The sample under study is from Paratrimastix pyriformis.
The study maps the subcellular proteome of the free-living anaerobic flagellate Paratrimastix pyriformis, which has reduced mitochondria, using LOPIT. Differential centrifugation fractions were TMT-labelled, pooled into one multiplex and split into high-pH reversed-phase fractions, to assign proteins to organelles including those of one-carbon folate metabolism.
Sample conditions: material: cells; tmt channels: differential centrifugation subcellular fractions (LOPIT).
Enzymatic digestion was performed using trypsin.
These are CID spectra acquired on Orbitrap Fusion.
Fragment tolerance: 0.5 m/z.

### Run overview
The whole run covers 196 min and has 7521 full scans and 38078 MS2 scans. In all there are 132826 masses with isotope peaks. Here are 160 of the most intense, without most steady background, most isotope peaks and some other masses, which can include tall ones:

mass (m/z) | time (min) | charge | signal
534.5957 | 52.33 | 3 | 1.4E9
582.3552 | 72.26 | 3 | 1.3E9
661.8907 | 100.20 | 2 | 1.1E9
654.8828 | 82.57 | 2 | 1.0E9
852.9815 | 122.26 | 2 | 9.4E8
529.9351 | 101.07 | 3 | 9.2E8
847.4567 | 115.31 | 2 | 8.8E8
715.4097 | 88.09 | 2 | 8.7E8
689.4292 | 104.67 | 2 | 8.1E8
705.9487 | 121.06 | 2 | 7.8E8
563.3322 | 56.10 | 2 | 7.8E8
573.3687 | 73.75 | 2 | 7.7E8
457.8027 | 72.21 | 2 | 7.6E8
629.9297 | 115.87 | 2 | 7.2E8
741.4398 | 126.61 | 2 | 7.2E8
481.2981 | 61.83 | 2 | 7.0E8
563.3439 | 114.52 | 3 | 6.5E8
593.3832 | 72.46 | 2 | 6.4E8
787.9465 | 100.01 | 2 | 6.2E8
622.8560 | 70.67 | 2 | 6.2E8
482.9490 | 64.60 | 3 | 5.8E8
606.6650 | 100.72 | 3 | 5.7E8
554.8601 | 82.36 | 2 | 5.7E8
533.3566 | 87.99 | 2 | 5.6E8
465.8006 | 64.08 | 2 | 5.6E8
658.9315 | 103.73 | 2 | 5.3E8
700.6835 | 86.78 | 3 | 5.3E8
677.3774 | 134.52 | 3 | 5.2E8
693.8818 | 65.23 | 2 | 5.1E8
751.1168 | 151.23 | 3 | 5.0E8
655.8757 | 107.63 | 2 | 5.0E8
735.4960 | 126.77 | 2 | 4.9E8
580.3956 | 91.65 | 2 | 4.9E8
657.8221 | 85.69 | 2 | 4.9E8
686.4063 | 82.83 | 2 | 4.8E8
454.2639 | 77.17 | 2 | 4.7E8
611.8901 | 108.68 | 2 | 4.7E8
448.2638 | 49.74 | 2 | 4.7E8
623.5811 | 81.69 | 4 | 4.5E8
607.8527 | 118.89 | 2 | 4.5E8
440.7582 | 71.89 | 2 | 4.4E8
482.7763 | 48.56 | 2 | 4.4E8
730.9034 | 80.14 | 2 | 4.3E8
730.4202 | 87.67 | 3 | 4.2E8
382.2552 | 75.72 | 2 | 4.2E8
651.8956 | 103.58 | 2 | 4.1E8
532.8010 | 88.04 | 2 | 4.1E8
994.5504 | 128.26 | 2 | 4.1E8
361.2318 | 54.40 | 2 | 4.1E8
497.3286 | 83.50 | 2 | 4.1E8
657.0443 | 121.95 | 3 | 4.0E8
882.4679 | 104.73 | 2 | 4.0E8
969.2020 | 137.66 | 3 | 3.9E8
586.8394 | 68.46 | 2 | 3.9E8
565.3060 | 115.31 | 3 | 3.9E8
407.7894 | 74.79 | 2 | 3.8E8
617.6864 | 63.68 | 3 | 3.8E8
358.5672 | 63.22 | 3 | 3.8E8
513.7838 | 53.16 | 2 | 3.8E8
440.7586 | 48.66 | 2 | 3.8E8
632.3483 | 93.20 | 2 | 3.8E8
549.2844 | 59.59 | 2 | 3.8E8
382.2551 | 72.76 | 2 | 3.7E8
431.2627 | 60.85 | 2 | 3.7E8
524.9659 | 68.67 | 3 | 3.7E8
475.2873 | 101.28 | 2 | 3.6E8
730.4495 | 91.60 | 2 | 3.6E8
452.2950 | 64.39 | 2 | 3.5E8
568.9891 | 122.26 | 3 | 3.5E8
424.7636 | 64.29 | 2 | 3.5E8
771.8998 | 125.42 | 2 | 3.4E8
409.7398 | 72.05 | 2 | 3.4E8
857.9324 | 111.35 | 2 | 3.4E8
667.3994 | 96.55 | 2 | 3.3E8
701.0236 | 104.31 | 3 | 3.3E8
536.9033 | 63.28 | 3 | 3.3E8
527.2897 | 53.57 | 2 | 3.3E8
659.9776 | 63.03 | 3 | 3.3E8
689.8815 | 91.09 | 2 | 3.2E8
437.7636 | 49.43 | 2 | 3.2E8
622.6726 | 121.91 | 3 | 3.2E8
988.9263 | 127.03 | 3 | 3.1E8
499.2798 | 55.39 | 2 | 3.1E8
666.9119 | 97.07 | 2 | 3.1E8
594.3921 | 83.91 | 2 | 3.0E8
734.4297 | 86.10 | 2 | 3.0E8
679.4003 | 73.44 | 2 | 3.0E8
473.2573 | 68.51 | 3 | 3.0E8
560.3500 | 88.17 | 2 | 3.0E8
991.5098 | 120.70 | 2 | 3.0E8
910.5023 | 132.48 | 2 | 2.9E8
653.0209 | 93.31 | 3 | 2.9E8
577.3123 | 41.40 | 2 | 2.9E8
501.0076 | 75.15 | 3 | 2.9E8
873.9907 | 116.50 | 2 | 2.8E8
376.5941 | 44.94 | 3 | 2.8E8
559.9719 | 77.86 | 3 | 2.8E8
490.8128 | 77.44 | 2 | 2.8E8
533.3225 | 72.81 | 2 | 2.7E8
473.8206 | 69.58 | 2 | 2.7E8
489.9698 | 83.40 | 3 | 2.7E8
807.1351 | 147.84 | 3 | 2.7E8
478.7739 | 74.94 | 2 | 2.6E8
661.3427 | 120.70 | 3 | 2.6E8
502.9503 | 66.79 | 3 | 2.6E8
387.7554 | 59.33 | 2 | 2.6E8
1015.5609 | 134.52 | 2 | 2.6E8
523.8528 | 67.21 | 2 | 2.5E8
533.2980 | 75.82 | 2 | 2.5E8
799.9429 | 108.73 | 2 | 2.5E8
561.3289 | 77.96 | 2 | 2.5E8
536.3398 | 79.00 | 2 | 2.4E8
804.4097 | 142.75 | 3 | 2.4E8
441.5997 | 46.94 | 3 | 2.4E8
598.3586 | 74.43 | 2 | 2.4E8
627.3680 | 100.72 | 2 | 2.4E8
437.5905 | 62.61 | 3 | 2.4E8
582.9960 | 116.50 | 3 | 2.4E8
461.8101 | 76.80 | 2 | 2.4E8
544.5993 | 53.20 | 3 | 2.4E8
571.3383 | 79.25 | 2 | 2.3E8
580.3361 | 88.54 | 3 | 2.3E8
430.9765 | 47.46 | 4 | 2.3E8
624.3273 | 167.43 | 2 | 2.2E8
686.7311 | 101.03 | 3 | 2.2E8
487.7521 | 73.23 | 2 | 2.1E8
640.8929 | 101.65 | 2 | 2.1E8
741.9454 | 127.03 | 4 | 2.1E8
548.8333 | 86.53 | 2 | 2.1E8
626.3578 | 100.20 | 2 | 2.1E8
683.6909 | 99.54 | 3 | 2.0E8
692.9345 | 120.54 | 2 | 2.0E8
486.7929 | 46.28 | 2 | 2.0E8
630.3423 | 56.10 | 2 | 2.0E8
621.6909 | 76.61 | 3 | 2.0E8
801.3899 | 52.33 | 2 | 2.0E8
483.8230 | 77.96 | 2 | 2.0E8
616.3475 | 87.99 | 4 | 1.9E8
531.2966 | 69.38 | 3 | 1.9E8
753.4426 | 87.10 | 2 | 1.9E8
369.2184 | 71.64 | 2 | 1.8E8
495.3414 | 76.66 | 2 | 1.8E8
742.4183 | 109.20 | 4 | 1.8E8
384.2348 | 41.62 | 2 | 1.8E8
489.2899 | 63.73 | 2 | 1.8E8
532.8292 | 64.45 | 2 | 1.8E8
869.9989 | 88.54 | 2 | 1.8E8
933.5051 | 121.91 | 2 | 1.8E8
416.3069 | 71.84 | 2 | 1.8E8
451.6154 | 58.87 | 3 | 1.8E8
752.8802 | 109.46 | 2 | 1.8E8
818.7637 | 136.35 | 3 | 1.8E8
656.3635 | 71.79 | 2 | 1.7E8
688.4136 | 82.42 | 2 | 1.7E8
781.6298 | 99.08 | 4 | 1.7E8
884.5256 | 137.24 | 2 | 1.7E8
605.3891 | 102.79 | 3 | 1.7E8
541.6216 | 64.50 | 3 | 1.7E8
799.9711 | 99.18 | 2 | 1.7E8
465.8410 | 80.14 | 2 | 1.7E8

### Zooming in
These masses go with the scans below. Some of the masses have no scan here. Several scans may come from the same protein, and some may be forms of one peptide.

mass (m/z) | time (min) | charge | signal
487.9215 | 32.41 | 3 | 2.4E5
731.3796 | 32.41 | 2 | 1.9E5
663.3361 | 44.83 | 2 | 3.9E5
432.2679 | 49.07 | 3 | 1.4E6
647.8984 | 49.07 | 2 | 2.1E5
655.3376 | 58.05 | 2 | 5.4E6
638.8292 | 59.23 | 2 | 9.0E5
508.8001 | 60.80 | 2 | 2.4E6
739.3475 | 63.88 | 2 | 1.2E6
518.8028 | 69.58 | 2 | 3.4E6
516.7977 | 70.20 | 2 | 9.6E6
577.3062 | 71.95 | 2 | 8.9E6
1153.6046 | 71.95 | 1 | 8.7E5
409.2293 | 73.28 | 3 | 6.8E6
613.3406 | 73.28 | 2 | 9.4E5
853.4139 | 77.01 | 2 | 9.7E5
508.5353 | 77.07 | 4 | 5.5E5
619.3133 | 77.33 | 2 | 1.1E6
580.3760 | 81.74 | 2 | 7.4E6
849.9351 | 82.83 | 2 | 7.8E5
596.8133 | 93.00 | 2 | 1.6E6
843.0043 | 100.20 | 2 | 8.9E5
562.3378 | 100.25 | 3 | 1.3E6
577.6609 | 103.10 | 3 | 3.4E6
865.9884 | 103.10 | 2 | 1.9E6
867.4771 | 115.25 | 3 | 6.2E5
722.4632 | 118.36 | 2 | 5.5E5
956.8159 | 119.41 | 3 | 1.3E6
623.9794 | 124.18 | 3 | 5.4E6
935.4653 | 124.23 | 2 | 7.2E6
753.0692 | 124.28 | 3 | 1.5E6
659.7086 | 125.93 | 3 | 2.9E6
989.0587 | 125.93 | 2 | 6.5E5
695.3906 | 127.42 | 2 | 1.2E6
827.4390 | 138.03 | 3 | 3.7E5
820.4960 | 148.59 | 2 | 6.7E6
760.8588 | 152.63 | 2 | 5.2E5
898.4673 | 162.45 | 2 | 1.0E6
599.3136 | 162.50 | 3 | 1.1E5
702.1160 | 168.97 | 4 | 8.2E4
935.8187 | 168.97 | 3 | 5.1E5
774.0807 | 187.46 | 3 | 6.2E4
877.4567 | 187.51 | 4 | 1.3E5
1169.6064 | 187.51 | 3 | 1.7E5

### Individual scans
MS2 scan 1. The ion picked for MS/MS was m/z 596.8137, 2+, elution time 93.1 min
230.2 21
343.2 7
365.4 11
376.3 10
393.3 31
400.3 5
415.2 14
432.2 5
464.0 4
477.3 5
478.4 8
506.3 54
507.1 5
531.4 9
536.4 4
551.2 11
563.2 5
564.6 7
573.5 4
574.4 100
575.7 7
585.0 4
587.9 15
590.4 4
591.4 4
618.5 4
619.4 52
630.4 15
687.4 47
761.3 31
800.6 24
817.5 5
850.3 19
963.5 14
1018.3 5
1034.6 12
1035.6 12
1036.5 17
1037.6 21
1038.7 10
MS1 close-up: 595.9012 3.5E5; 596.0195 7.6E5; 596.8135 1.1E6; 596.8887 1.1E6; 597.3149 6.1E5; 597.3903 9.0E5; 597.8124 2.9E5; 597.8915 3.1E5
Leading candidate: (tmt)-LGMVMPC(cam)R (prob. 99%)
Source protein: DUF302 domain-containing protein (PAPYR_2858, A0ABQ8UTE0)
Peaks accounted for: 432.2 y3; 563.2 y4; 850.3 y7; 343.2 b1; 400.3 b2; 531.4 b3; 630.4 b4; 761.3 b5; 415.2 y3-NH3; 587.9 p-H2O++

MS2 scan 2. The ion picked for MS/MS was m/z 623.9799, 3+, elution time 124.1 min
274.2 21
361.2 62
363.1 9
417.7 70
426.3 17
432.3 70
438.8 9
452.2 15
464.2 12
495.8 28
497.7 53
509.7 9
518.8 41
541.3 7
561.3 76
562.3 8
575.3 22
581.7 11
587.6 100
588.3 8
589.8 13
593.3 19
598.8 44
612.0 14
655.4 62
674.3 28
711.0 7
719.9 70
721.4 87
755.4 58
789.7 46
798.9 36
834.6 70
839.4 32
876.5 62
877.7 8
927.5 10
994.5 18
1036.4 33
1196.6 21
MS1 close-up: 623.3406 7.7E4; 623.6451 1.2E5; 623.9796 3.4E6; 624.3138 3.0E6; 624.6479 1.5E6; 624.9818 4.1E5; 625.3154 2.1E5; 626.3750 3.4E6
Leading candidate: (tmt)-SFEQLC(cam)SDLEASVR (prob. 99%)
Source protein: DUF302 domain-containing protein (PAPYR_2858, A0ABQ8UTE0)
Peaks accounted for: 274.2 y2; 361.2 y3; 432.3 y4; 561.3 y5; 674.3 y6; 876.5 y8; 438.8 y8++; 1036.4 y9; 518.8 y9++; 464.2 b2; 593.3 b3; 721.4 b4; 994.5 b6; 541.3 b7++; 1196.6 b8; 598.8 b8++; 655.4 b9++; 719.9 b10++; 755.4 b11++; 798.9 b12++; 509.7 y9-H2O++; 589.8 b8-H2O++; 711.0 b10-H2O++; 839.4 b13-H2O++; 575.3 y10++ or b3-H2O; 562.3 y5 isotope

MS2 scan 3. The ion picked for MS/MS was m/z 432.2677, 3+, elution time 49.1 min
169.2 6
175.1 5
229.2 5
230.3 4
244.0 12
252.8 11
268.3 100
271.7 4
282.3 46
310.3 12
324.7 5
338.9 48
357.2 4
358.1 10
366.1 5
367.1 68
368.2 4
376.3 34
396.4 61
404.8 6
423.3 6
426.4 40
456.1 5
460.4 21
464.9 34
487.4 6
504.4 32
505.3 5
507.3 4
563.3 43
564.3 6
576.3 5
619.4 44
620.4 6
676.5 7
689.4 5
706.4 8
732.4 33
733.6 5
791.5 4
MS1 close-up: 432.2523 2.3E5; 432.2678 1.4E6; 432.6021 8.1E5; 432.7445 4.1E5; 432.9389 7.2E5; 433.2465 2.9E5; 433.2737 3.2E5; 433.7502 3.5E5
Leading candidate: (tmt)-HPVLDQK(tmt) (prob. 99%)
Source protein: non-specific serine/threonine protein kinase (PAPYR_3434, A0ABQ8UMK4)
Peaks accounted for: 376.3 y1; 504.4 y2; 252.8 y2++; 619.4 y3; 310.3 y3++; 732.4 y4; 367.1 y4++; 464.9 y6++; 563.3 b3; 282.3 b3++; 676.5 b4; 338.9 b4++; 791.5 b5; 396.4 b5++; 460.4 b6++; 487.4 y2-NH3; 426.4 p-H2O+++; 505.3 y2 isotope; 564.3 b3 isotope; 620.4 y3 isotope; 733.6 y4 isotope

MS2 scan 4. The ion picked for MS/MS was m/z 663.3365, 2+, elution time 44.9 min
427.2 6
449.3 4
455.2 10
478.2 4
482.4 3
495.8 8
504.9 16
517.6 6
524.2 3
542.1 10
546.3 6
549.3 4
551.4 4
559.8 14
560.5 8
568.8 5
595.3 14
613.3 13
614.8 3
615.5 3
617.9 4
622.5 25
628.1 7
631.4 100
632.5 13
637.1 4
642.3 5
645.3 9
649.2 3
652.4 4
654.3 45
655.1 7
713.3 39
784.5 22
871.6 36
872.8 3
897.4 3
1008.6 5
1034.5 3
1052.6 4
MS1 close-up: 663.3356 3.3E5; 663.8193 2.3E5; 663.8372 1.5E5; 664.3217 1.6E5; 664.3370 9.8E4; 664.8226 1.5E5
Leading candidate: (ac)-M(ox)QHSAPTAAVVR (prob. 99%)
Source protein: DUF302 domain-containing protein (PAPYR_2858, A0ABQ8UTE0)
Peaks accounted for: 713.3 y7; 784.5 y8; 871.6 y9; 1008.6 y10; 504.9 y10++; 568.8 y11++; 455.2 b3; 542.1 b4; 613.3 b5; 1052.6 b10; 559.8 y11-H2O++; 524.2 b4-H2O; 595.3 b5-H2O; 1034.5 b10-H2O; 654.3 p-H2O++

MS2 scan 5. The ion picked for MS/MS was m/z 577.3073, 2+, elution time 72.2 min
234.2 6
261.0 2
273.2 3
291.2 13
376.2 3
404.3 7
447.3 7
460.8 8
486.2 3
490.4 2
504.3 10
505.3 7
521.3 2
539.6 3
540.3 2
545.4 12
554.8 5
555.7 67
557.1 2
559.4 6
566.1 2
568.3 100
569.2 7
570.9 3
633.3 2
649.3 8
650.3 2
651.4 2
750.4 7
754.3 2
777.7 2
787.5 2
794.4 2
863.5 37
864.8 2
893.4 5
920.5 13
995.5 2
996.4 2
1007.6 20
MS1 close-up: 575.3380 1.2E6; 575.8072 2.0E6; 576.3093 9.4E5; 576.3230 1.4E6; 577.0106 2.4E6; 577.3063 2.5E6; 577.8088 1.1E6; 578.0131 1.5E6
Leading candidate: (tmt)-AGYQTLGSQ (prob. 99%)
Source protein: PSI domain-containing protein (PAPYR_9193, A0ABQ8UBN2)
Peaks accounted for: 234.2 y2; 291.2 y3; 404.3 y4; 633.3 y6; 521.3 b3; 649.3 b4; 750.4 b5; 863.5 b6; 920.5 b7; 1007.6 b8; 504.3 b3-NH3; 568.3 p-H2O++; 650.3 b4 isotope

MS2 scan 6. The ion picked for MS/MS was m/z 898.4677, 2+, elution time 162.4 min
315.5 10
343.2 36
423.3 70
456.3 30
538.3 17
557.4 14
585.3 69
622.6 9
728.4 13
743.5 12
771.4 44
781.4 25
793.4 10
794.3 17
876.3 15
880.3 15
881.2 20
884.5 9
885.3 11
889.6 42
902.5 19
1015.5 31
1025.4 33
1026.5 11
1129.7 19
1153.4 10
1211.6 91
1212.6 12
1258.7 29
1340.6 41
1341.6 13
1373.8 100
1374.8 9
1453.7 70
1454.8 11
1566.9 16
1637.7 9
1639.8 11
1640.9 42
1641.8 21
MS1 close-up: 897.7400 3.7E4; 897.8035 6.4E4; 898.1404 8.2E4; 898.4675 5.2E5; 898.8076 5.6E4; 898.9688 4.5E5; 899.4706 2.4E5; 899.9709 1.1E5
Leading candidate: (tmt)-LLEWMLNEDFTR (prob. 99%)
Source protein: Replication factor C subunit 5 (PAPYR_3761, A0ABQ8ULH6)
Peaks accounted for: 423.3 y3; 538.3 y4; 781.4 y6; 1025.4 y8; 1211.6 y9; 1340.6 y10; 1453.7 y11; 343.2 b1; 456.3 b2; 585.3 b3; 771.4 b4; 902.5 b5; 1015.5 b6; 1129.7 b7; 1258.7 b8; 1373.8 b9; 884.5 b5-H2O; 557.4 a3; 743.5 a4; 889.6 p-H2O++; 1026.5 y8 isotope; 1212.6 y9 isotope; 1341.6 y10 isotope; 1374.8 b9 isotope; 1454.8 y11 isotope

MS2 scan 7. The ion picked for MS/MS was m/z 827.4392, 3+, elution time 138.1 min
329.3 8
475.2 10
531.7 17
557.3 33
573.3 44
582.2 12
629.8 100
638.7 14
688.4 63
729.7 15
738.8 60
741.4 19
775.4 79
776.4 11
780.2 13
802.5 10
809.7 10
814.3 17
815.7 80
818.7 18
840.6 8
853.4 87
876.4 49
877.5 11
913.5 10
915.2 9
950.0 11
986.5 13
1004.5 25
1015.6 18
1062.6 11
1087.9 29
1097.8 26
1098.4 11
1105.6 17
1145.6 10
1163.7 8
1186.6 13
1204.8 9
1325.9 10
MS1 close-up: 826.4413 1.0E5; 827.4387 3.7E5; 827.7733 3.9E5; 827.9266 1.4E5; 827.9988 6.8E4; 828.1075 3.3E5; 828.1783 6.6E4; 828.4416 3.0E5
Leading candidate: (tmt)-AEGGNQYLTIVTQTPNLFER (prob. 90%)
Source protein: LOG family protein YvdD (PAPYR_5290, A0ABQ8UK35)
Peaks accounted for: 775.4 y6; 876.4 y7; 1004.5 y8; 1105.6 y9; 1204.8 y10; 475.2 b7++; 1062.6 b8; 531.7 b8++; 1163.7 b9; 582.2 b9++; 638.7 b10++; 688.4 b11++; 738.8 b12++; 853.4 b14++; 1015.6 b17++; 986.5 y8-H2O; 1145.6 b9-H2O; 629.8 b10-H2O++; 950.0 b16-H2O++; 776.4 y6 isotope; 877.5 y7 isotope

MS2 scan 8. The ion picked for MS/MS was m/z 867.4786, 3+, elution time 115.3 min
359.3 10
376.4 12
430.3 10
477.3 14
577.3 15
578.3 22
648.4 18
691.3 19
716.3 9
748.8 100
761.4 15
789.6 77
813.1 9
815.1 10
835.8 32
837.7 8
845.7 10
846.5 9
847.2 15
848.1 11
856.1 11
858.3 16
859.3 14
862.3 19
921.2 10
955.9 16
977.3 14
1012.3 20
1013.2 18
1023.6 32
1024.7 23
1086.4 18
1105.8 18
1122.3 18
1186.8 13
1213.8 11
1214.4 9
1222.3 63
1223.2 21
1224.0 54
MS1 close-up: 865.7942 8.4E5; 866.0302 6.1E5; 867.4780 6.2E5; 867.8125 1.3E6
Leading candidate: (tmt)-EAFALFDK(tmt)DQDGNITTK(tmt) (prob. 99%)
Source protein: Calmodulin-related protein (PAPYR_9594, A0ABQ8UCR8)
Peaks accounted for: 376.4 y1; 477.3 y2; 578.3 y3; 862.3 y6; 1105.8 y8; 789.6 y10++; 847.2 y11++; 1086.4 y15++; 430.3 b2; 577.3 b3; 648.4 b4; 761.4 b5; 1023.6 b7; 748.8 b9++; 955.9 b13++; 359.3 b1 or y1-NH3; 691.3 y4 or b8++; 977.3 y13++ or y7; 1012.3 b14++ or y14++; 1024.7 b7 isotope

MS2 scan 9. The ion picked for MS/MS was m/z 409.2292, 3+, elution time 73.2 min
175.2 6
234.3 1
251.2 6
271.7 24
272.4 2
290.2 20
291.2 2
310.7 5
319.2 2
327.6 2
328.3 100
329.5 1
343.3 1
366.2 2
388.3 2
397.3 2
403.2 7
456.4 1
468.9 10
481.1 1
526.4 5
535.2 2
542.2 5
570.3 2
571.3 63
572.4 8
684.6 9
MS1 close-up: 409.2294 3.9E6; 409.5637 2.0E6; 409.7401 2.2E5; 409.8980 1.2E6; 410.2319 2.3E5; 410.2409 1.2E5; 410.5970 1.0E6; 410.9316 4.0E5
Leading candidate: (tmt)-LIDLHDDR (prob. 99%)
Source protein: EF-hand domain-containing protein (PAPYR_11849, A0ABQ8U2Y1)
Peaks accounted for: 175.2 y1; 290.2 y2; 542.2 y4; 271.7 y4++; 328.3 y5++; 343.3 b1; 456.4 b2; 571.3 b3; 684.6 b4; 468.9 b6++; 526.4 b7++; 572.4 b3 isotope

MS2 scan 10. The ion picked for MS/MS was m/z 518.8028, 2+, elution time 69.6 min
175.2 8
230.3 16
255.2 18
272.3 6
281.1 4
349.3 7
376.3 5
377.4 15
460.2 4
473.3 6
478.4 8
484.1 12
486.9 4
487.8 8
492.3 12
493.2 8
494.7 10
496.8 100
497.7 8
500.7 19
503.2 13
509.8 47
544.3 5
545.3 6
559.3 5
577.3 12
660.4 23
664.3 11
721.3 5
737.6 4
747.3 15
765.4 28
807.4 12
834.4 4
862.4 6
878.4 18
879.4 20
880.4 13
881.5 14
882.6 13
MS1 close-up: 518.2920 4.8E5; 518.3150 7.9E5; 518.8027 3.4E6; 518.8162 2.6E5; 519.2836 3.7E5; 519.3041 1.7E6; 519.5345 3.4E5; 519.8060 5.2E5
Leading candidate: (tmt)-FTVSTPR (prob. 99%)
Source protein: Uncharacterized protein (PAPYR_4674, A0ABQ8UJG4)
Peaks accounted for: 175.2 y1; 272.3 y2; 660.4 y6; 377.4 b1; 478.4 b2; 577.3 b3; 664.3 b4; 765.4 b5; 862.4 b6; 255.2 y2-NH3; 747.3 b5-H2O; 349.3 a1; 834.4 a6; 509.8 p-H2O++

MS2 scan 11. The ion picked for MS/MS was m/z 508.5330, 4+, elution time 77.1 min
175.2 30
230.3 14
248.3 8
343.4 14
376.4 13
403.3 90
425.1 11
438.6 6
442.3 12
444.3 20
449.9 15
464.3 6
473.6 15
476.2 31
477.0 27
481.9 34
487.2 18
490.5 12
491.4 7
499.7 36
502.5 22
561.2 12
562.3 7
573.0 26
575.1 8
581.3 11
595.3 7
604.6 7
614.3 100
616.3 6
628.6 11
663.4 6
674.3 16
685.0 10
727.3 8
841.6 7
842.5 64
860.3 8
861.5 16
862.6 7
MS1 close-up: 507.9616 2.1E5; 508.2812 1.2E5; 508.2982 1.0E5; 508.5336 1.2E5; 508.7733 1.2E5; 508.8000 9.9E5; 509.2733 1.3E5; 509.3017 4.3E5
Leading candidate: (tmt)-SPDRNFWGRLLDAVR (prob. 35%); or none of these (prob. 65%)
Source protein: tRNA-splicing endonuclease positive effector (PAPYR_8137, A0ABQ8UFD1), if the peptide is right
Peaks accounted for: 175.2 y1; 842.5 y7; 674.3 y11++; 343.4 b4++; 595.3 b8++; 487.2 b10+++; 442.3 y4-H2O

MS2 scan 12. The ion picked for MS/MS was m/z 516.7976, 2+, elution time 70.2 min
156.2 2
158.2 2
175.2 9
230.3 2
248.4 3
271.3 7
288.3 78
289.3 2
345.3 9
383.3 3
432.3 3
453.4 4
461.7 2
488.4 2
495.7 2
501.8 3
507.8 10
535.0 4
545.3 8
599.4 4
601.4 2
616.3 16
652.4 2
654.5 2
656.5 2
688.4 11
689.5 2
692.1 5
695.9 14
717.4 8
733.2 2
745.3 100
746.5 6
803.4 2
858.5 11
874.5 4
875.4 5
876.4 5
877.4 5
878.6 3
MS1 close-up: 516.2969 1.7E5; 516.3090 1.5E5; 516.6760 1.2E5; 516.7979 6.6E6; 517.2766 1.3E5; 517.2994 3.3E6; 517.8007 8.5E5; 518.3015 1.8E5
Leading candidate: (tmt)-DSLAELR (prob. 99%)
Source protein: EF-hand domain-containing protein (PAPYR_11849, A0ABQ8U2Y1)
Peaks accounted for: 175.2 y1; 288.3 y2; 601.4 y5; 688.4 y6; 345.3 b1; 432.3 b2; 545.3 b3; 616.3 b4; 745.3 b5; 858.5 b6; 158.2 y1-NH3; 271.3 y2-NH3; 717.4 a5; 507.8 p-H2O++; 689.5 y6 isotope

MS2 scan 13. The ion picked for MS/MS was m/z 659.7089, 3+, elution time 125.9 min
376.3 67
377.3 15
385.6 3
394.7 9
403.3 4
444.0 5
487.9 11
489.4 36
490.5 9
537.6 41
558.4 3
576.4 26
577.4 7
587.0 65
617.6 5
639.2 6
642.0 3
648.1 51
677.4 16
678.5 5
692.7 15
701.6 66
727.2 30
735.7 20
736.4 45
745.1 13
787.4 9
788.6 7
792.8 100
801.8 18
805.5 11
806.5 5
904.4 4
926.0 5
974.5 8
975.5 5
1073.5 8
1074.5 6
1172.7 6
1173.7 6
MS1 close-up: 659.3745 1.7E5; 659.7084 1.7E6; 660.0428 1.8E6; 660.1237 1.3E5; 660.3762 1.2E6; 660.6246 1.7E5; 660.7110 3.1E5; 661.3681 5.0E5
Leading candidate: (tmt)-MLENAADVVQTSLK(tmt) (prob. 99%)
Source protein: EF-hand domain-containing protein (PAPYR_11849, A0ABQ8U2Y1)
Peaks accounted for: 376.3 y1; 489.4 y2; 576.4 y3; 677.4 y4; 805.5 y5; 403.3 y5++; 904.4 y6; 974.5 b7; 487.9 b7++; 1073.5 b8; 537.6 b8++; 587.0 b9++; 701.6 b11++; 745.1 b12++; 801.8 b13++; 558.4 y3-H2O; 787.4 y5-H2O; 642.0 b10-H2O++; 377.3 y1 isotope; 490.5 y2 isotope; 577.4 y3 isotope; 678.5 y4 isotope; 806.5 y5 isotope; 975.5 b7 isotope; 1074.5 b8 isotope

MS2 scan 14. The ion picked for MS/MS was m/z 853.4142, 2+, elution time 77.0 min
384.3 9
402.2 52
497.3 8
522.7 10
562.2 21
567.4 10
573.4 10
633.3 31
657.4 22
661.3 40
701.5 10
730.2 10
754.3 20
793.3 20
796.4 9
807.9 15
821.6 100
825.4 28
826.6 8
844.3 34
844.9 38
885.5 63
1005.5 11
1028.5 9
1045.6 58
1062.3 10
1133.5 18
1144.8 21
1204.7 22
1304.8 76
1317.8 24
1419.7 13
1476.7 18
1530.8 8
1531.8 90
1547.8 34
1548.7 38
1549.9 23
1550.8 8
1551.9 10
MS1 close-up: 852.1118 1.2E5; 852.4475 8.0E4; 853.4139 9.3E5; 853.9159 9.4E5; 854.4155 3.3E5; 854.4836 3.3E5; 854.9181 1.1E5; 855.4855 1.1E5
Leading candidate: (tmt)-GDC(cam)VC(cam)PSGAALVDR (prob. 99%)
Source protein: Transmembrane protein (PAPYR_10435, A0ABQ8UAZ3)
Peaks accounted for: 573.4 y5; 701.5 y7; 885.5 y9; 1045.6 y10; 1144.8 y11; 1304.8 y12; 1419.7 y13; 402.2 b2; 562.2 b3; 661.3 b4; 821.6 b5; 1005.5 b7; 1062.3 b8; 1133.5 b9; 1204.7 b10; 1317.8 b11; 1531.8 b13; 1028.5 y10-NH3; 384.3 b2-H2O; 633.3 a4; 793.3 a5; 844.3 p-H2O++

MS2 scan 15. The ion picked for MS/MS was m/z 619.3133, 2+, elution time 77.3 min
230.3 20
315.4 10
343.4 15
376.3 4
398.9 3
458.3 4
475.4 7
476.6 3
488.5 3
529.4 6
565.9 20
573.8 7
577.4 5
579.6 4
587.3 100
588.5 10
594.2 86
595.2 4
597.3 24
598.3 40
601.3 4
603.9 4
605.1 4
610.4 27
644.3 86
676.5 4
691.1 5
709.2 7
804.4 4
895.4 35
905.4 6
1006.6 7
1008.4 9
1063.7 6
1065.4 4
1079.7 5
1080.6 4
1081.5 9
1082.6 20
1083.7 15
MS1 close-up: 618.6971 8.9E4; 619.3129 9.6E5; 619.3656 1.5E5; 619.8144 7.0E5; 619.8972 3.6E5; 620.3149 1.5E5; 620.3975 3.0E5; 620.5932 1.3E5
Leading candidate: (tmt)-IWDC(cam)TTGR (prob. 99%)
Source protein: Uncharacterized protein (PAPYR_2042, A0ABQ8UQP7)
Peaks accounted for: 594.2 y5; 709.2 y6; 895.4 y7; 343.4 b1; 529.4 b2; 644.3 b3; 804.4 b4; 905.4 b5; 1006.6 b6; 577.4 y5-NH3; 315.4 a1; 610.4 p-H2O++; 595.2 y5 isotope

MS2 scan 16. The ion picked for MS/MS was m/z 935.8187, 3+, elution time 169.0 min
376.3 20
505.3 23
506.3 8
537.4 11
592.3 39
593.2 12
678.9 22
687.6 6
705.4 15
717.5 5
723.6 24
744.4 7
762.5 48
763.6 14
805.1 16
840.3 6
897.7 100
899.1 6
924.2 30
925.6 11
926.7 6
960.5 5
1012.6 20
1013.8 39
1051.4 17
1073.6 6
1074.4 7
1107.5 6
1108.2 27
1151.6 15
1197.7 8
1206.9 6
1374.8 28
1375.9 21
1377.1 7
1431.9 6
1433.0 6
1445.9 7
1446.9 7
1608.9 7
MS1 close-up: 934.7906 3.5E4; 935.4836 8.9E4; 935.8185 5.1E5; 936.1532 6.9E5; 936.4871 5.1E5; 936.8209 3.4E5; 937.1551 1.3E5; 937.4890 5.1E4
Leading candidate: (tmt)-C(cam)DVLDQLSTIAYNASYGLSEK(tmt) (prob. 99%)
Source protein: Replication factor C subunit 5 (PAPYR_3761, A0ABQ8ULH6)
Peaks accounted for: 376.3 y1; 592.3 y3; 705.4 y4; 762.5 y5; 925.6 y6; 1012.6 y7; 1197.7 y9; 1431.9 y11; 717.5 b4; 960.5 b6; 1073.6 b7; 537.4 b7++; 1374.8 b10; 1445.9 b11; 723.6 b11++; 1608.9 b12; 805.1 b12++; 897.7 b14++; 1051.4 b17++; 1107.5 b18++; 678.9 b10-H2O++; 1013.8 b16-H2O++; 505.3 b2 or y2; 593.2 y3 isotope; 763.6 y5 isotope; 926.7 y6 isotope; 1375.9 b10 isotope; 1433.0 y11 isotope; 1446.9 b11 isotope

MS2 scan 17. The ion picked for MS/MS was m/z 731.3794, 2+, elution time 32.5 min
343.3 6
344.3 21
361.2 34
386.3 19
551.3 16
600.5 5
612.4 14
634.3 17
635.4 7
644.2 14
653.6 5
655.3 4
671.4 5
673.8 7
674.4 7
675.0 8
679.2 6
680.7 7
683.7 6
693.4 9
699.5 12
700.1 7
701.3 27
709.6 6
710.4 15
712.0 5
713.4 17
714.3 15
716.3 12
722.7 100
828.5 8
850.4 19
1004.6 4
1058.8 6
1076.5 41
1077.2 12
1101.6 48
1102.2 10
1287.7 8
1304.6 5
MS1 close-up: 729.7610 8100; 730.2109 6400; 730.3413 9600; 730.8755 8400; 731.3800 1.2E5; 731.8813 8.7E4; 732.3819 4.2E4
Leading candidate: (tmt)-RPESEASDVSR (prob. 99%)
Source protein: Uncharacterized protein (PAPYR_6455, A0ABQ8UFB6)
Peaks accounted for: 361.2 y3; 634.3 y6; 850.4 y8; 1076.5 y10; 386.3 b1; 612.4 b3; 699.5 b4; 828.5 b5; 1101.6 b8; 551.3 b8++; 1287.7 b10; 343.3 y3-H2O; 344.3 y3-NH3; 671.4 a4; 722.7 p-H2O++; 635.4 y6 isotope

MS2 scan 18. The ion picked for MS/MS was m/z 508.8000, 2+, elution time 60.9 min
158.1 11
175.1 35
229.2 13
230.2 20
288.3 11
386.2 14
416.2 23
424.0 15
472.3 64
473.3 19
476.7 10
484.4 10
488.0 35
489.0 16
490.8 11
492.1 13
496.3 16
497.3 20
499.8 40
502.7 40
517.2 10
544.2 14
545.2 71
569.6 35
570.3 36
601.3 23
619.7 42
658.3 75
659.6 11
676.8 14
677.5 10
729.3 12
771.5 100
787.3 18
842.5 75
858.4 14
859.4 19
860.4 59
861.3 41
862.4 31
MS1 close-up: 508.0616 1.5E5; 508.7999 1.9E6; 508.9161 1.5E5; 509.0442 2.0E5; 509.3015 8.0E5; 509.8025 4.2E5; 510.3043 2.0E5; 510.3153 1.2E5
Leading candidate: (tmt)-GEEILAR (prob. 85%); or none of these (prob. 15%)
Source protein: non-specific serine/threonine protein kinase (PAPYR_3434, A0ABQ8UMK4)
Peaks accounted for: 175.1 y1; 472.3 y4; 601.3 y5; 416.2 b2; 545.2 b3; 658.3 b4; 771.5 b5; 842.5 b6; 158.1 y1-NH3; 517.2 a3; 499.8 p-H2O++; 473.3 y4 isotope

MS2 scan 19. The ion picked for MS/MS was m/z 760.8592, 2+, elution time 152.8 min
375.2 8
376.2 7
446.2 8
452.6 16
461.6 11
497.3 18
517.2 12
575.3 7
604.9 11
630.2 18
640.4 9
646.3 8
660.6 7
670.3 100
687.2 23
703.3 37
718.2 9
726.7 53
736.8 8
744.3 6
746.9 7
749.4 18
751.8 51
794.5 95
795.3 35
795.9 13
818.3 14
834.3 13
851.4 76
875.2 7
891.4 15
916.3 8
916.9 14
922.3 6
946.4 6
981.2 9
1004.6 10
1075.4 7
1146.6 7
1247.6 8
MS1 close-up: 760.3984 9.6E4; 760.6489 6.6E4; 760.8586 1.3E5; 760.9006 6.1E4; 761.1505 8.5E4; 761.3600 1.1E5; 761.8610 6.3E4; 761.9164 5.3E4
Leading candidate: (ac)-MDDLLGMGAEATVR (prob. 99%)
Source protein: non-specific serine/threonine protein kinase (PAPYR_3434, A0ABQ8UMK4)
Peaks accounted for: 375.2 y3; 446.2 y4; 575.3 y5; 646.3 y6; 703.3 y7; 834.3 y8; 891.4 y9; 1004.6 y10; 517.2 b4; 630.2 b5; 687.2 b6; 818.3 b7; 875.2 b8; 946.4 b9; 1075.4 b10; 1146.6 b11; 1247.6 b12; 751.8 p-H2O++

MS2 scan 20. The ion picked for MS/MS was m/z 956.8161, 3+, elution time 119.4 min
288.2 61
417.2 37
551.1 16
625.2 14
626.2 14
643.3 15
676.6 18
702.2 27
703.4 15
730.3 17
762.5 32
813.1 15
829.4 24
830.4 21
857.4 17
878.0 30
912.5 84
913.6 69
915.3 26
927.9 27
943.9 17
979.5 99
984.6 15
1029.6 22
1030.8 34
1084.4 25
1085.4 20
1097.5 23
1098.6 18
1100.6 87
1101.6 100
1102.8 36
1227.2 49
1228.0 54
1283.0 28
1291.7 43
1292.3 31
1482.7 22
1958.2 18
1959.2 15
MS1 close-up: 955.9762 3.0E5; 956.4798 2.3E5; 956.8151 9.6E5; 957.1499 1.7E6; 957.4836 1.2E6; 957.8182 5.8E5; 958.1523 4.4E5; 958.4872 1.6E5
Leading candidate: (tmt)-AEAAASVEAAPTATATEGGAPIEGVEPTA (prob. 90%)
Source protein: Translation machinery-associated protein 16 (PAPYR_2079, A0ABQ8URM7)
Peaks accounted for: 288.2 y3; 417.2 y4; 702.2 y7; 912.5 y9; 1097.5 y12; 643.3 b5; 730.3 b6; 829.4 b7; 1029.6 b9; 1100.6 b10; 915.3 b18++; 943.9 b19++; 979.5 b20++; 1084.4 b22++; 762.5 b15-H2O++; 813.1 b16-H2O++; 703.4 y7 isotope; 1098.6 y12 isotope

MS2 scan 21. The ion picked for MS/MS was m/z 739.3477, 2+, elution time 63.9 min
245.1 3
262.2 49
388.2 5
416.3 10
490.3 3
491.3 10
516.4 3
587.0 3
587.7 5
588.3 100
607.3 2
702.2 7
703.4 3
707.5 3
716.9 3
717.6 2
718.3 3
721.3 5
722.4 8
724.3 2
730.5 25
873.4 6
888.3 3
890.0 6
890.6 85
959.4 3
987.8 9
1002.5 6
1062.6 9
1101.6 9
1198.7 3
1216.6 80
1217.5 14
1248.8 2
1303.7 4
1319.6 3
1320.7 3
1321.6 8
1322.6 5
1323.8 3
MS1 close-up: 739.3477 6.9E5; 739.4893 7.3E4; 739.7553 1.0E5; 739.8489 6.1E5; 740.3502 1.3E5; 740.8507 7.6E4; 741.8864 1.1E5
Leading candidate: (tmt)-GEGN(deam)NWNVDSR (prob. 99%)
Source protein: Protein transport protein SEC13 (PAPYR_3823, A0ABQ8ULM1)
Peaks accounted for: 262.2 y2; 890.6 y7; 1062.6 y9; 416.3 b2; 588.3 b4; 1002.5 b7; 1101.6 b8; 1216.6 b9; 1303.7 b10; 873.4 y7-NH3; 1198.7 b9-H2O; 388.2 a2; 730.5 p-H2O++; 1217.5 b9 isotope

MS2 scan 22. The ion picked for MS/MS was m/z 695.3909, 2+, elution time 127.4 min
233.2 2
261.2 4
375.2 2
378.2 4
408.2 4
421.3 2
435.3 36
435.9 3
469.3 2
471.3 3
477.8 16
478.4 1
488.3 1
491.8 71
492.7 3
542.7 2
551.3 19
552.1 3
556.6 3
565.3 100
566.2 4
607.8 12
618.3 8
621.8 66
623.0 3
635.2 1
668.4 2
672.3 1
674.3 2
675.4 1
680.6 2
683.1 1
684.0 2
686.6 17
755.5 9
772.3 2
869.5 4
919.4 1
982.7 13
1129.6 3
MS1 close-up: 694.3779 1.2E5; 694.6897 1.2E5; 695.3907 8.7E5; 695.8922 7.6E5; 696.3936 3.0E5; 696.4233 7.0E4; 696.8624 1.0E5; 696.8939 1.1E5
Leading candidate: (tmt)-QIFHNIFLE (prob. 99%)
Source protein: Vacuolar fusion protein CCZ1 (PAPYR_6170, A0ABQ8UG25)
Peaks accounted for: 261.2 y2; 408.2 y3; 772.3 y6; 471.3 b2; 755.5 b4; 869.5 b5; 435.3 b5++; 982.7 b6; 491.8 b6++; 1129.6 b7; 565.3 b7++; 621.8 b8++; 686.6 p-H2O++

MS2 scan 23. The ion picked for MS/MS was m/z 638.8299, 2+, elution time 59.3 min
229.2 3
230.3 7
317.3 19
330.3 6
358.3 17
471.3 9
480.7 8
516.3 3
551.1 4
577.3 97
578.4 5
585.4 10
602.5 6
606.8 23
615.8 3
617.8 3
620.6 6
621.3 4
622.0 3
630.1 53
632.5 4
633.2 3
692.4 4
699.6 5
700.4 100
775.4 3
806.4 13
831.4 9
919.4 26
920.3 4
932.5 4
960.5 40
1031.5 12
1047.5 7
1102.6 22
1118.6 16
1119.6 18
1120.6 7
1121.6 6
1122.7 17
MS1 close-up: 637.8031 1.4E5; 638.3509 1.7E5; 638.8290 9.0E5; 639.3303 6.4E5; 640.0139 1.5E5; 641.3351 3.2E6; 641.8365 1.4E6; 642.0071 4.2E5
Leading candidate: (tmt)-QLNDMEAAR (prob. 99%)
Source protein: Transporter (PAPYR_9565, A0ABQ8U837)
Peaks accounted for: 317.3 y3; 577.3 y5; 692.4 y6; 806.4 y7; 919.4 y8; 358.3 b1; 471.3 b2; 585.4 b3; 700.4 b4; 831.4 b5; 960.5 b6; 1031.5 b7; 1102.6 b8; 229.2 y2-NH3; 330.3 a1; 932.5 a6; 630.1 p-H2O++; 578.4 y5 isotope; 920.3 y8 isotope

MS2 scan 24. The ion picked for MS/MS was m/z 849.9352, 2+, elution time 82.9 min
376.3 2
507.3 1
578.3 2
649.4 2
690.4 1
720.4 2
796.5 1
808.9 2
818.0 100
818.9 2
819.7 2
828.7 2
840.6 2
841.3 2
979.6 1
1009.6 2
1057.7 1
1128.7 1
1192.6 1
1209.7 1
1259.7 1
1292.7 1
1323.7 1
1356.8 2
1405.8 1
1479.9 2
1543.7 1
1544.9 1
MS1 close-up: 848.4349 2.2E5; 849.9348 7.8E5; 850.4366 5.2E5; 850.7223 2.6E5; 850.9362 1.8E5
Leading candidate: (tmt)-EMQMLM(ox)EANK(tmt) (prob. 55%); or (tmt)-EMQM(ox)LMEANK(tmt) (prob. 20%); or (tmt)-EM(ox)QMLMEANK(tmt) (prob. 15%)
Positional isomers that this scan does not fully resolve.
Source protein: Protein kinase domain-containing protein (PAPYR_7076, A0ABQ8UDX0)
Fragments explained for the leading candidate: -

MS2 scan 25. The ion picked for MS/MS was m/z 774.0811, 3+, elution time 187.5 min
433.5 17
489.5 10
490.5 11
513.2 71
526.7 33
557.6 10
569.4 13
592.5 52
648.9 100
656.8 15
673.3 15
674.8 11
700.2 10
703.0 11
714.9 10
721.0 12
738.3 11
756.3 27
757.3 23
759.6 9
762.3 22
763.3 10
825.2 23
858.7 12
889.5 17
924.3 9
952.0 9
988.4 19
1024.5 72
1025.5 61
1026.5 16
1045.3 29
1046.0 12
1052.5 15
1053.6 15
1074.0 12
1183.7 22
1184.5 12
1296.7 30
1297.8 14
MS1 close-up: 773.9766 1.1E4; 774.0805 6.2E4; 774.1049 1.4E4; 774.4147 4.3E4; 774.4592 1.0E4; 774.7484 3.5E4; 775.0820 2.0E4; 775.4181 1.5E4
Leading candidate: (tmt)-GVM(ox)DAFGEMIPGVVDVLLGR (prob. 55%); or none of these (prob. 45%)
Source protein: Uncharacterized protein (PAPYR_6455, A0ABQ8UFB6), if the peptide is right
Peaks accounted for: 557.6 y5; 1024.5 y10; 513.2 y10++; 569.4 y11++; 1052.5 b8; 526.7 b8++; 1183.7 b9; 592.5 b9++; 1296.7 b10; 648.9 b10++; 825.2 b14++; 988.4 b17++; 1045.3 b18++; 1074.0 b19++; 1184.5 b9 isotope; 1297.8 b10 isotope

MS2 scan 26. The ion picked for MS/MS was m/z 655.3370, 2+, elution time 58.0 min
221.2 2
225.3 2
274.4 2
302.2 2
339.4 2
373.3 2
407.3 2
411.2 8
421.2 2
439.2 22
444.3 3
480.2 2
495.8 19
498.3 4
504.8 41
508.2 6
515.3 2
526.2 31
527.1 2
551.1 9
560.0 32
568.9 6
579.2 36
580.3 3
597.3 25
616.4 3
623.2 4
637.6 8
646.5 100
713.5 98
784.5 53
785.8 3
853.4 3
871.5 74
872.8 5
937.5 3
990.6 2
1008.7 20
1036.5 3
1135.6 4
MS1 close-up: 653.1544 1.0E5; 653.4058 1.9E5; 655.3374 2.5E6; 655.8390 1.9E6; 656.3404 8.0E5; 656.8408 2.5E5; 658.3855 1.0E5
Against scan 4, this peptide measures about 16.00 Da lighter. Shared peaks include scan 4's y7, y8, y9, y10, y10++ and y11++. Shifted by that mass: scan 4's b3 to 439.2, b4 to 526.2, b5 to 597.3, b10 to 1036.5.
Leading candidate: (ac)-MQHSAPTAAVVR (prob. 99%)
Source protein: DUF302 domain-containing protein (PAPYR_2858, A0ABQ8UTE0)
Peaks accounted for: 373.3 y3; 444.3 y4; 515.3 y5; 616.4 y6; 713.5 y7; 784.5 y8; 871.5 y9; 1008.7 y10; 504.8 y10++; 568.9 y11++; 302.2 b2; 439.2 b3; 526.2 b4; 597.3 b5; 937.5 b9; 1036.5 b10; 1135.6 b11; 853.4 y9-H2O; 990.6 y10-H2O; 495.8 y10-H2O++; 421.2 b3-H2O; 508.2 b4-H2O; 579.2 b5-H2O; 411.2 a3; 646.5 p-H2O++; 527.1 b4 isotope

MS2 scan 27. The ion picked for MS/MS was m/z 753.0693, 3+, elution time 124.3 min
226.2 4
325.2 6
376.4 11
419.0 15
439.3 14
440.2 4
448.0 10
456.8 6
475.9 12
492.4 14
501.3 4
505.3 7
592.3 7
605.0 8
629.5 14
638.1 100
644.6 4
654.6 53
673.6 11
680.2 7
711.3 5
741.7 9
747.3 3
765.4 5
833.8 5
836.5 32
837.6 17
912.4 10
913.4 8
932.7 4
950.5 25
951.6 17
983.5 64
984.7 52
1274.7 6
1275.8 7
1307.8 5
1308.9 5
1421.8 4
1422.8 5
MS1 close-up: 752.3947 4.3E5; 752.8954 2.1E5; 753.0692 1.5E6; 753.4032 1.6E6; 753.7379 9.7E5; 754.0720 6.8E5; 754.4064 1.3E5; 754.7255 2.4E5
Leading candidate: (tmt)-EAAYTFAPQVNPFSEK(tmt) (prob. 99%)
Source protein: Uncharacterized protein (PAPYR_11747, A0ABQ8U8M4)
Peaks accounted for: 376.4 y1; 505.3 y2; 592.3 y3; 836.5 y5; 419.0 y5++; 950.5 y6; 475.9 y6++; 1274.7 y9; 638.1 y9++; 673.6 y10++; 501.3 b3; 765.4 b5; 912.4 b6; 456.8 b6++; 983.5 b7; 492.4 b7++; 605.0 b9++; 1307.8 b10; 654.6 b10++; 1421.8 b11; 711.3 b11++; 837.6 y5 isotope; 951.6 y6 isotope

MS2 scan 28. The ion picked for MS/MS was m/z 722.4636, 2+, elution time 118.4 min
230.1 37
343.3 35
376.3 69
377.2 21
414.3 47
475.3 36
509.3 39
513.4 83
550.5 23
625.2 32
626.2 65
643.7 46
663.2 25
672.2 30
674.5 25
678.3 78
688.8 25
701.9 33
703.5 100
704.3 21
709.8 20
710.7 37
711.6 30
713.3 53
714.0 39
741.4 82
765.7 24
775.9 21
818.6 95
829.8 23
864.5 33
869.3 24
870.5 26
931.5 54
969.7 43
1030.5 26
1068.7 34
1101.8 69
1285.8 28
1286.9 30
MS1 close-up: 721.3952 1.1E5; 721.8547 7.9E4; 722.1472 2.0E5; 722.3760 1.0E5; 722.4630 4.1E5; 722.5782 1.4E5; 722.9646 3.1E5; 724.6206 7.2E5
Leading candidate: (tmt)-IAVIDEVVK(tmt) (prob. 99%)
Source protein: Potassium transporter (PAPYR_5018, A0ABQ8UL57)
Peaks accounted for: 376.3 y1; 475.3 y2; 703.5 y4; 818.6 y5; 931.5 y6; 1030.5 y7; 1101.8 y8; 343.3 b1; 414.3 b2; 513.4 b3; 741.4 b5; 870.5 b6; 969.7 b7; 1068.7 b8; 713.3 p-H2O++; 377.2 y1 isotope; 704.3 y4 isotope

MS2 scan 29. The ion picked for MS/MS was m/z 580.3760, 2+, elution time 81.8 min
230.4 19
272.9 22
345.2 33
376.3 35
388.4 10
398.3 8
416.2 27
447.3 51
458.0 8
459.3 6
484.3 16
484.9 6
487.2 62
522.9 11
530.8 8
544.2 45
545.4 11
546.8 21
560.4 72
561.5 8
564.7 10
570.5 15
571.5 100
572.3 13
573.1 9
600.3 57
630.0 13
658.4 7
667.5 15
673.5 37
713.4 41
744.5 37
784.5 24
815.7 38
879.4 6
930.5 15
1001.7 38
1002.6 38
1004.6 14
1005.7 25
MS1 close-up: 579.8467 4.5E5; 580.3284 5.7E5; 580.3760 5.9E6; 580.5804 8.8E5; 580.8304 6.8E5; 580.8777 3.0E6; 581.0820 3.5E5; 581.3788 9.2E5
Leading candidate: (tmt)-DAAILAK(tmt) (prob. 99%)
Source protein: Uncharacterized protein (PAPYR_4674, A0ABQ8UJG4)
Peaks accounted for: 376.3 y1; 447.3 y2; 560.4 y3; 673.5 y4; 744.5 y5; 815.7 y6; 345.2 b1; 416.2 b2; 487.2 b3; 600.3 b4; 713.4 b5; 784.5 b6; 398.3 b2-H2O; 388.4 a2; 459.3 a3; 571.5 p-H2O++; 561.5 y3 isotope

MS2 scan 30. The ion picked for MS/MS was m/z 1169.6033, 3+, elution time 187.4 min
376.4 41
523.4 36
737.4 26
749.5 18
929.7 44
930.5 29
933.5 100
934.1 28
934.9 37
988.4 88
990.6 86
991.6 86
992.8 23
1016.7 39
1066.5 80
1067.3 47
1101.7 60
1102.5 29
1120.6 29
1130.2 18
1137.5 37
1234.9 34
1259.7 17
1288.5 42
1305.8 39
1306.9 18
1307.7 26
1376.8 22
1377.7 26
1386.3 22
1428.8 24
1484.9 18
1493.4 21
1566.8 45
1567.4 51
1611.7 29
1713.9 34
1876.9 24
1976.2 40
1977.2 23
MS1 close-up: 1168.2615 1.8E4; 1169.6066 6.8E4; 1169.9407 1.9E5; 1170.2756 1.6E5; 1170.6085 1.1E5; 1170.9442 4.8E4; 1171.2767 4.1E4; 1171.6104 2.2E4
Leading candidate: (tmt)-SLGYVTDDMTDALTYVGVAADEGPVTLFK(tmt) (prob. 90%)
Source protein: Uncharacterized protein (PAPYR_7184, A0ABQ8UG67)
Peaks accounted for: 376.4 y1; 523.4 y2; 737.4 y4; 933.5 y6; 990.6 y7; 1234.9 y9; 1305.8 y10; 1376.8 y11; 749.5 b5; 1611.7 b13; 988.4 b16++; 1016.7 b17++; 1066.5 b18++; 1101.7 b19++; 1137.5 b20++; 929.7 b15-H2O++; 1306.9 y10 isotope

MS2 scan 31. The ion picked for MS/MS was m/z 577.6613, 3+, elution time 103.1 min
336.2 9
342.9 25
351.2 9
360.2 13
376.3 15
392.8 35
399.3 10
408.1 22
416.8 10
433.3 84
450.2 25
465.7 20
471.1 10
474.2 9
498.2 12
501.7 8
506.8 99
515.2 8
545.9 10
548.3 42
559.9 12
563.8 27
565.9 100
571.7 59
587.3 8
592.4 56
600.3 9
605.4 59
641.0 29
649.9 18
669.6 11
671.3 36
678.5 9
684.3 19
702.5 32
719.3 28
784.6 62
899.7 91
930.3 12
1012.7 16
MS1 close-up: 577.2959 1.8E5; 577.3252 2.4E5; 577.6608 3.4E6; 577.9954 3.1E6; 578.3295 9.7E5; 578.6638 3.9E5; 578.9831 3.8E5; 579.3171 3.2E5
Leading candidate: (tmt)-LQEAIDLNGDGK(tmt) (prob. 99%)
Source protein: EF-hand domain-containing protein (PAPYR_11849, A0ABQ8U2Y1)
Peaks accounted for: 376.3 y1; 433.3 y2; 548.3 y3; 605.4 y4; 719.3 y5; 360.2 y5++; 416.8 y6++; 474.2 y7++; 600.3 b3; 671.3 b4; 784.6 b5; 899.7 b6; 450.2 b6++; 1012.7 b7; 506.8 b7++; 563.8 b8++; 592.4 b9++; 649.9 b10++; 678.5 b11++; 587.3 y4-H2O; 641.0 b10-H2O++; 669.6 b11-H2O++; 571.7 p-H2O+++

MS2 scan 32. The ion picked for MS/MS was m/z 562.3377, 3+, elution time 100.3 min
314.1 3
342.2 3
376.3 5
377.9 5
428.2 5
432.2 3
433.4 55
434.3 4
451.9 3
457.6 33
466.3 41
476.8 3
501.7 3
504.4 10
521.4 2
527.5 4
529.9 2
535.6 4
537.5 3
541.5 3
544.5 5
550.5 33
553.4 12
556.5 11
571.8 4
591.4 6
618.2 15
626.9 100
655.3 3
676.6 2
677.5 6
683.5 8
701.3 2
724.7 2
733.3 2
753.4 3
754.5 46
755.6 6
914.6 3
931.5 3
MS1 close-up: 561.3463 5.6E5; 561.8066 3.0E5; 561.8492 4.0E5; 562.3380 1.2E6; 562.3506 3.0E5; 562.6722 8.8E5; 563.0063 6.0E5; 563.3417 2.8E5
Leading candidate: (tmt)-LLAVGAPTDNAGK(tmt) (prob. 99%)
Source protein: Uncharacterized protein (PAPYR_7184, A0ABQ8UG67)
Peaks accounted for: 376.3 y1; 433.4 y2; 504.4 y3; 931.5 y7; 466.3 y7++; 501.7 y8++; 527.5 b3; 683.5 b5; 754.5 b6; 377.9 b6++; 476.8 b8++; 591.4 b10++; 626.9 b11++; 618.2 b11-H2O++; 556.5 p-H2O+++; 434.3 y2 isotope; 755.6 b6 isotope

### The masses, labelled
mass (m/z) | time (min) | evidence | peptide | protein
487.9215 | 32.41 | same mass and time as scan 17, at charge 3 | (tmt)-RPESEASDVSR | Uncharacterized protein (A0ABQ8UFB6)
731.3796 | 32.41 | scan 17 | (tmt)-RPESEASDVSR | Uncharacterized protein (A0ABQ8UFB6)
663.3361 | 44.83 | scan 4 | (ac)-M(ox)QHSAPTAAVVR | DUF302 domain-containing protein (A0ABQ8UTE0)
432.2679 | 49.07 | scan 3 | (tmt)-HPVLDQK(tmt) | non-specific serine/threonine protein kinase (A0ABQ8UMK4)
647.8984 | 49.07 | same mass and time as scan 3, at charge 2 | (tmt)-HPVLDQK(tmt) | non-specific serine/threonine protein kinase (A0ABQ8UMK4)
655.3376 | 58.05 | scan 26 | (ac)-MQHSAPTAAVVR | DUF302 domain-containing protein (A0ABQ8UTE0)
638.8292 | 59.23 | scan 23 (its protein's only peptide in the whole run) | (tmt)-QLNDMEAAR | Transporter (A0ABQ8U837) (rests on one peptide)
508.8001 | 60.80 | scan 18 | (tmt)-GEEILAR | non-specific serine/threonine protein kinase (A0ABQ8UMK4)
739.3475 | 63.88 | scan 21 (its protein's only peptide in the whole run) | (tmt)-GEGN(deam)NWNVDSR | Protein transport protein SEC13 (A0ABQ8ULM1) (rests on one peptide)
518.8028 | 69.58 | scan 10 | (tmt)-FTVSTPR | Uncharacterized protein (A0ABQ8UJG4)
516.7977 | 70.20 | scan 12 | (tmt)-DSLAELR | EF-hand domain-containing protein (A0ABQ8U2Y1)
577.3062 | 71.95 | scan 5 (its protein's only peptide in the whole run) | (tmt)-AGYQTLGSQ | PSI domain-containing protein (A0ABQ8UBN2) (rests on one peptide)
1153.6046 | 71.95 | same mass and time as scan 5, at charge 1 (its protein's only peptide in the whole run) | (tmt)-AGYQTLGSQ | PSI domain-containing protein (A0ABQ8UBN2) (rests on one peptide)
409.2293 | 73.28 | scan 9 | (tmt)-LIDLHDDR | EF-hand domain-containing protein (A0ABQ8U2Y1)
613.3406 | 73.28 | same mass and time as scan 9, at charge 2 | (tmt)-LIDLHDDR | EF-hand domain-containing protein (A0ABQ8U2Y1)
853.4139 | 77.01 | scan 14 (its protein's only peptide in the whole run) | (tmt)-GDC(cam)VC(cam)PSGAALVDR | Transmembrane protein (A0ABQ8UAZ3) (rests on one peptide)
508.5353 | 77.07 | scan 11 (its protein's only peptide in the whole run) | (tmt)-SPDRNFWGRLLDAVR (only a guess) | tRNA-splicing endonuclease positive effector (A0ABQ8UFD1), if the peptide is right (rests on one peptide)
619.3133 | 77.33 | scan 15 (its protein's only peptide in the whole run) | (tmt)-IWDC(cam)TTGR | Uncharacterized protein (A0ABQ8UQP7) (rests on one peptide)
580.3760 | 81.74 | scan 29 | (tmt)-DAAILAK(tmt) | Uncharacterized protein (A0ABQ8UJG4)
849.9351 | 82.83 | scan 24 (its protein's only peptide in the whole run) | (tmt)-EMQMLM(ox)EANK(tmt) (site uncertain) | Protein kinase domain-containing protein (A0ABQ8UDX0) (rests on one peptide)
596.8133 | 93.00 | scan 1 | (tmt)-LGMVMPC(cam)R | DUF302 domain-containing protein (A0ABQ8UTE0)
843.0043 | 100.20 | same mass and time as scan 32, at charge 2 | (tmt)-LLAVGAPTDNAGK(tmt) | Uncharacterized protein (A0ABQ8UG67)
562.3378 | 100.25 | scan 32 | (tmt)-LLAVGAPTDNAGK(tmt) | Uncharacterized protein (A0ABQ8UG67)
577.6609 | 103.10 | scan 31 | (tmt)-LQEAIDLNGDGK(tmt) | EF-hand domain-containing protein (A0ABQ8U2Y1)
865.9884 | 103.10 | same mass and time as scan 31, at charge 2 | (tmt)-LQEAIDLNGDGK(tmt) | EF-hand domain-containing protein (A0ABQ8U2Y1)
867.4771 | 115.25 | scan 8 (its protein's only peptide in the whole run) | (tmt)-EAFALFDK(tmt)DQDGNITTK(tmt) | Calmodulin-related protein (A0ABQ8UCR8) (rests on one peptide)
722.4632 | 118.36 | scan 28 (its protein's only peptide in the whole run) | (tmt)-IAVIDEVVK(tmt) | Potassium transporter (A0ABQ8UL57) (rests on one peptide)
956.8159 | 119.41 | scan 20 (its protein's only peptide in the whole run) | (tmt)-AEAAASVEAAPTATATEGGAPIEGVEPTA | Translation machinery-associated protein 16 (A0ABQ8URM7) (rests on one peptide)
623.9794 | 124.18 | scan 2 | (tmt)-SFEQLC(cam)SDLEASVR | DUF302 domain-containing protein (A0ABQ8UTE0)
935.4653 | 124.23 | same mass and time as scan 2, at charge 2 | (tmt)-SFEQLC(cam)SDLEASVR | DUF302 domain-containing protein (A0ABQ8UTE0)
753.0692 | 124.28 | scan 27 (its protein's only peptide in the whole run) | (tmt)-EAAYTFAPQVNPFSEK(tmt) | Uncharacterized protein (A0ABQ8U8M4) (rests on one peptide)
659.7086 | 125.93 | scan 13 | (tmt)-MLENAADVVQTSLK(tmt) | EF-hand domain-containing protein (A0ABQ8U2Y1)
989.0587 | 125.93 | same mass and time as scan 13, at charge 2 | (tmt)-MLENAADVVQTSLK(tmt) | EF-hand domain-containing protein (A0ABQ8U2Y1)
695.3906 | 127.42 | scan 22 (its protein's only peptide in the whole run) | (tmt)-QIFHNIFLE | Vacuolar fusion protein CCZ1 (A0ABQ8UG25) (rests on one peptide)
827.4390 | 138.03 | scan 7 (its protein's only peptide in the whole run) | (tmt)-AEGGNQYLTIVTQTPNLFER | LOG family protein YvdD (A0ABQ8UK35) (rests on one peptide)
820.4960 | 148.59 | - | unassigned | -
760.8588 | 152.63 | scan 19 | (ac)-MDDLLGMGAEATVR | non-specific serine/threonine protein kinase (A0ABQ8UMK4)
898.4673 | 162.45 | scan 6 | (tmt)-LLEWMLNEDFTR | Replication factor C subunit 5 (A0ABQ8ULH6)
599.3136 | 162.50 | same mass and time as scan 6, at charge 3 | (tmt)-LLEWMLNEDFTR | Replication factor C subunit 5 (A0ABQ8ULH6)
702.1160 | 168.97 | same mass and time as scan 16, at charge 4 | (tmt)-C(cam)DVLDQLSTIAYNASYGLSEK(tmt) | Replication factor C subunit 5 (A0ABQ8ULH6)
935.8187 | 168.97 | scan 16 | (tmt)-C(cam)DVLDQLSTIAYNASYGLSEK(tmt) | Replication factor C subunit 5 (A0ABQ8ULH6)
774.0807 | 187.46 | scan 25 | (tmt)-GVM(ox)DAFGEMIPGVVDVLLGR (uncertain) | Uncharacterized protein (A0ABQ8UFB6), if the peptide is right
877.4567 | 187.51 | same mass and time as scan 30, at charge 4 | (tmt)-SLGYVTDDMTDALTYVGVAADEGPVTLFK(tmt) | Uncharacterized protein (A0ABQ8UG67)
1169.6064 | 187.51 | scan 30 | (tmt)-SLGYVTDDMTDALTYVGVAADEGPVTLFK(tmt) | Uncharacterized protein (A0ABQ8UG67)

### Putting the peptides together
- Scans 1, 2, 4 and 26: 3 peptides of DUF302 domain-containing protein (PAPYR_2858, A0ABQ8UTE0). These scans cover residues 1-12, 17-30 and 78-85 of its 134 residues.
- Scans 3, 18 and 19: 3 peptides of non-specific serine/threonine protein kinase (PAPYR_3434, A0ABQ8UMK4). These scans cover residues 1-14, 35-41 and 268-274 of its 289 residues.
- Scans 6 and 16: 2 peptides of Replication factor C subunit 5 (PAPYR_3761, A0ABQ8ULH6). These scans cover residues 276-287 and 325-345 of its 375 residues.
- Scans 9, 12, 13 and 31: 4 peptides of EF-hand domain-containing protein (PAPYR_11849, A0ABQ8U2Y1). These scans cover residues 8-21, 125-131, 263-274 and 388-395 of its 446 residues.
- Scans 10 and 29: 2 peptides of Uncharacterized protein (PAPYR_4674, A0ABQ8UJG4). These scans cover residues 40-46 and 258-264 of its 595 residues.
- Scans 30 and 32: 2 peptides of Uncharacterized protein (PAPYR_7184, A0ABQ8UG67). These scans cover residues 304-332 and 361-373 of its 663 residues.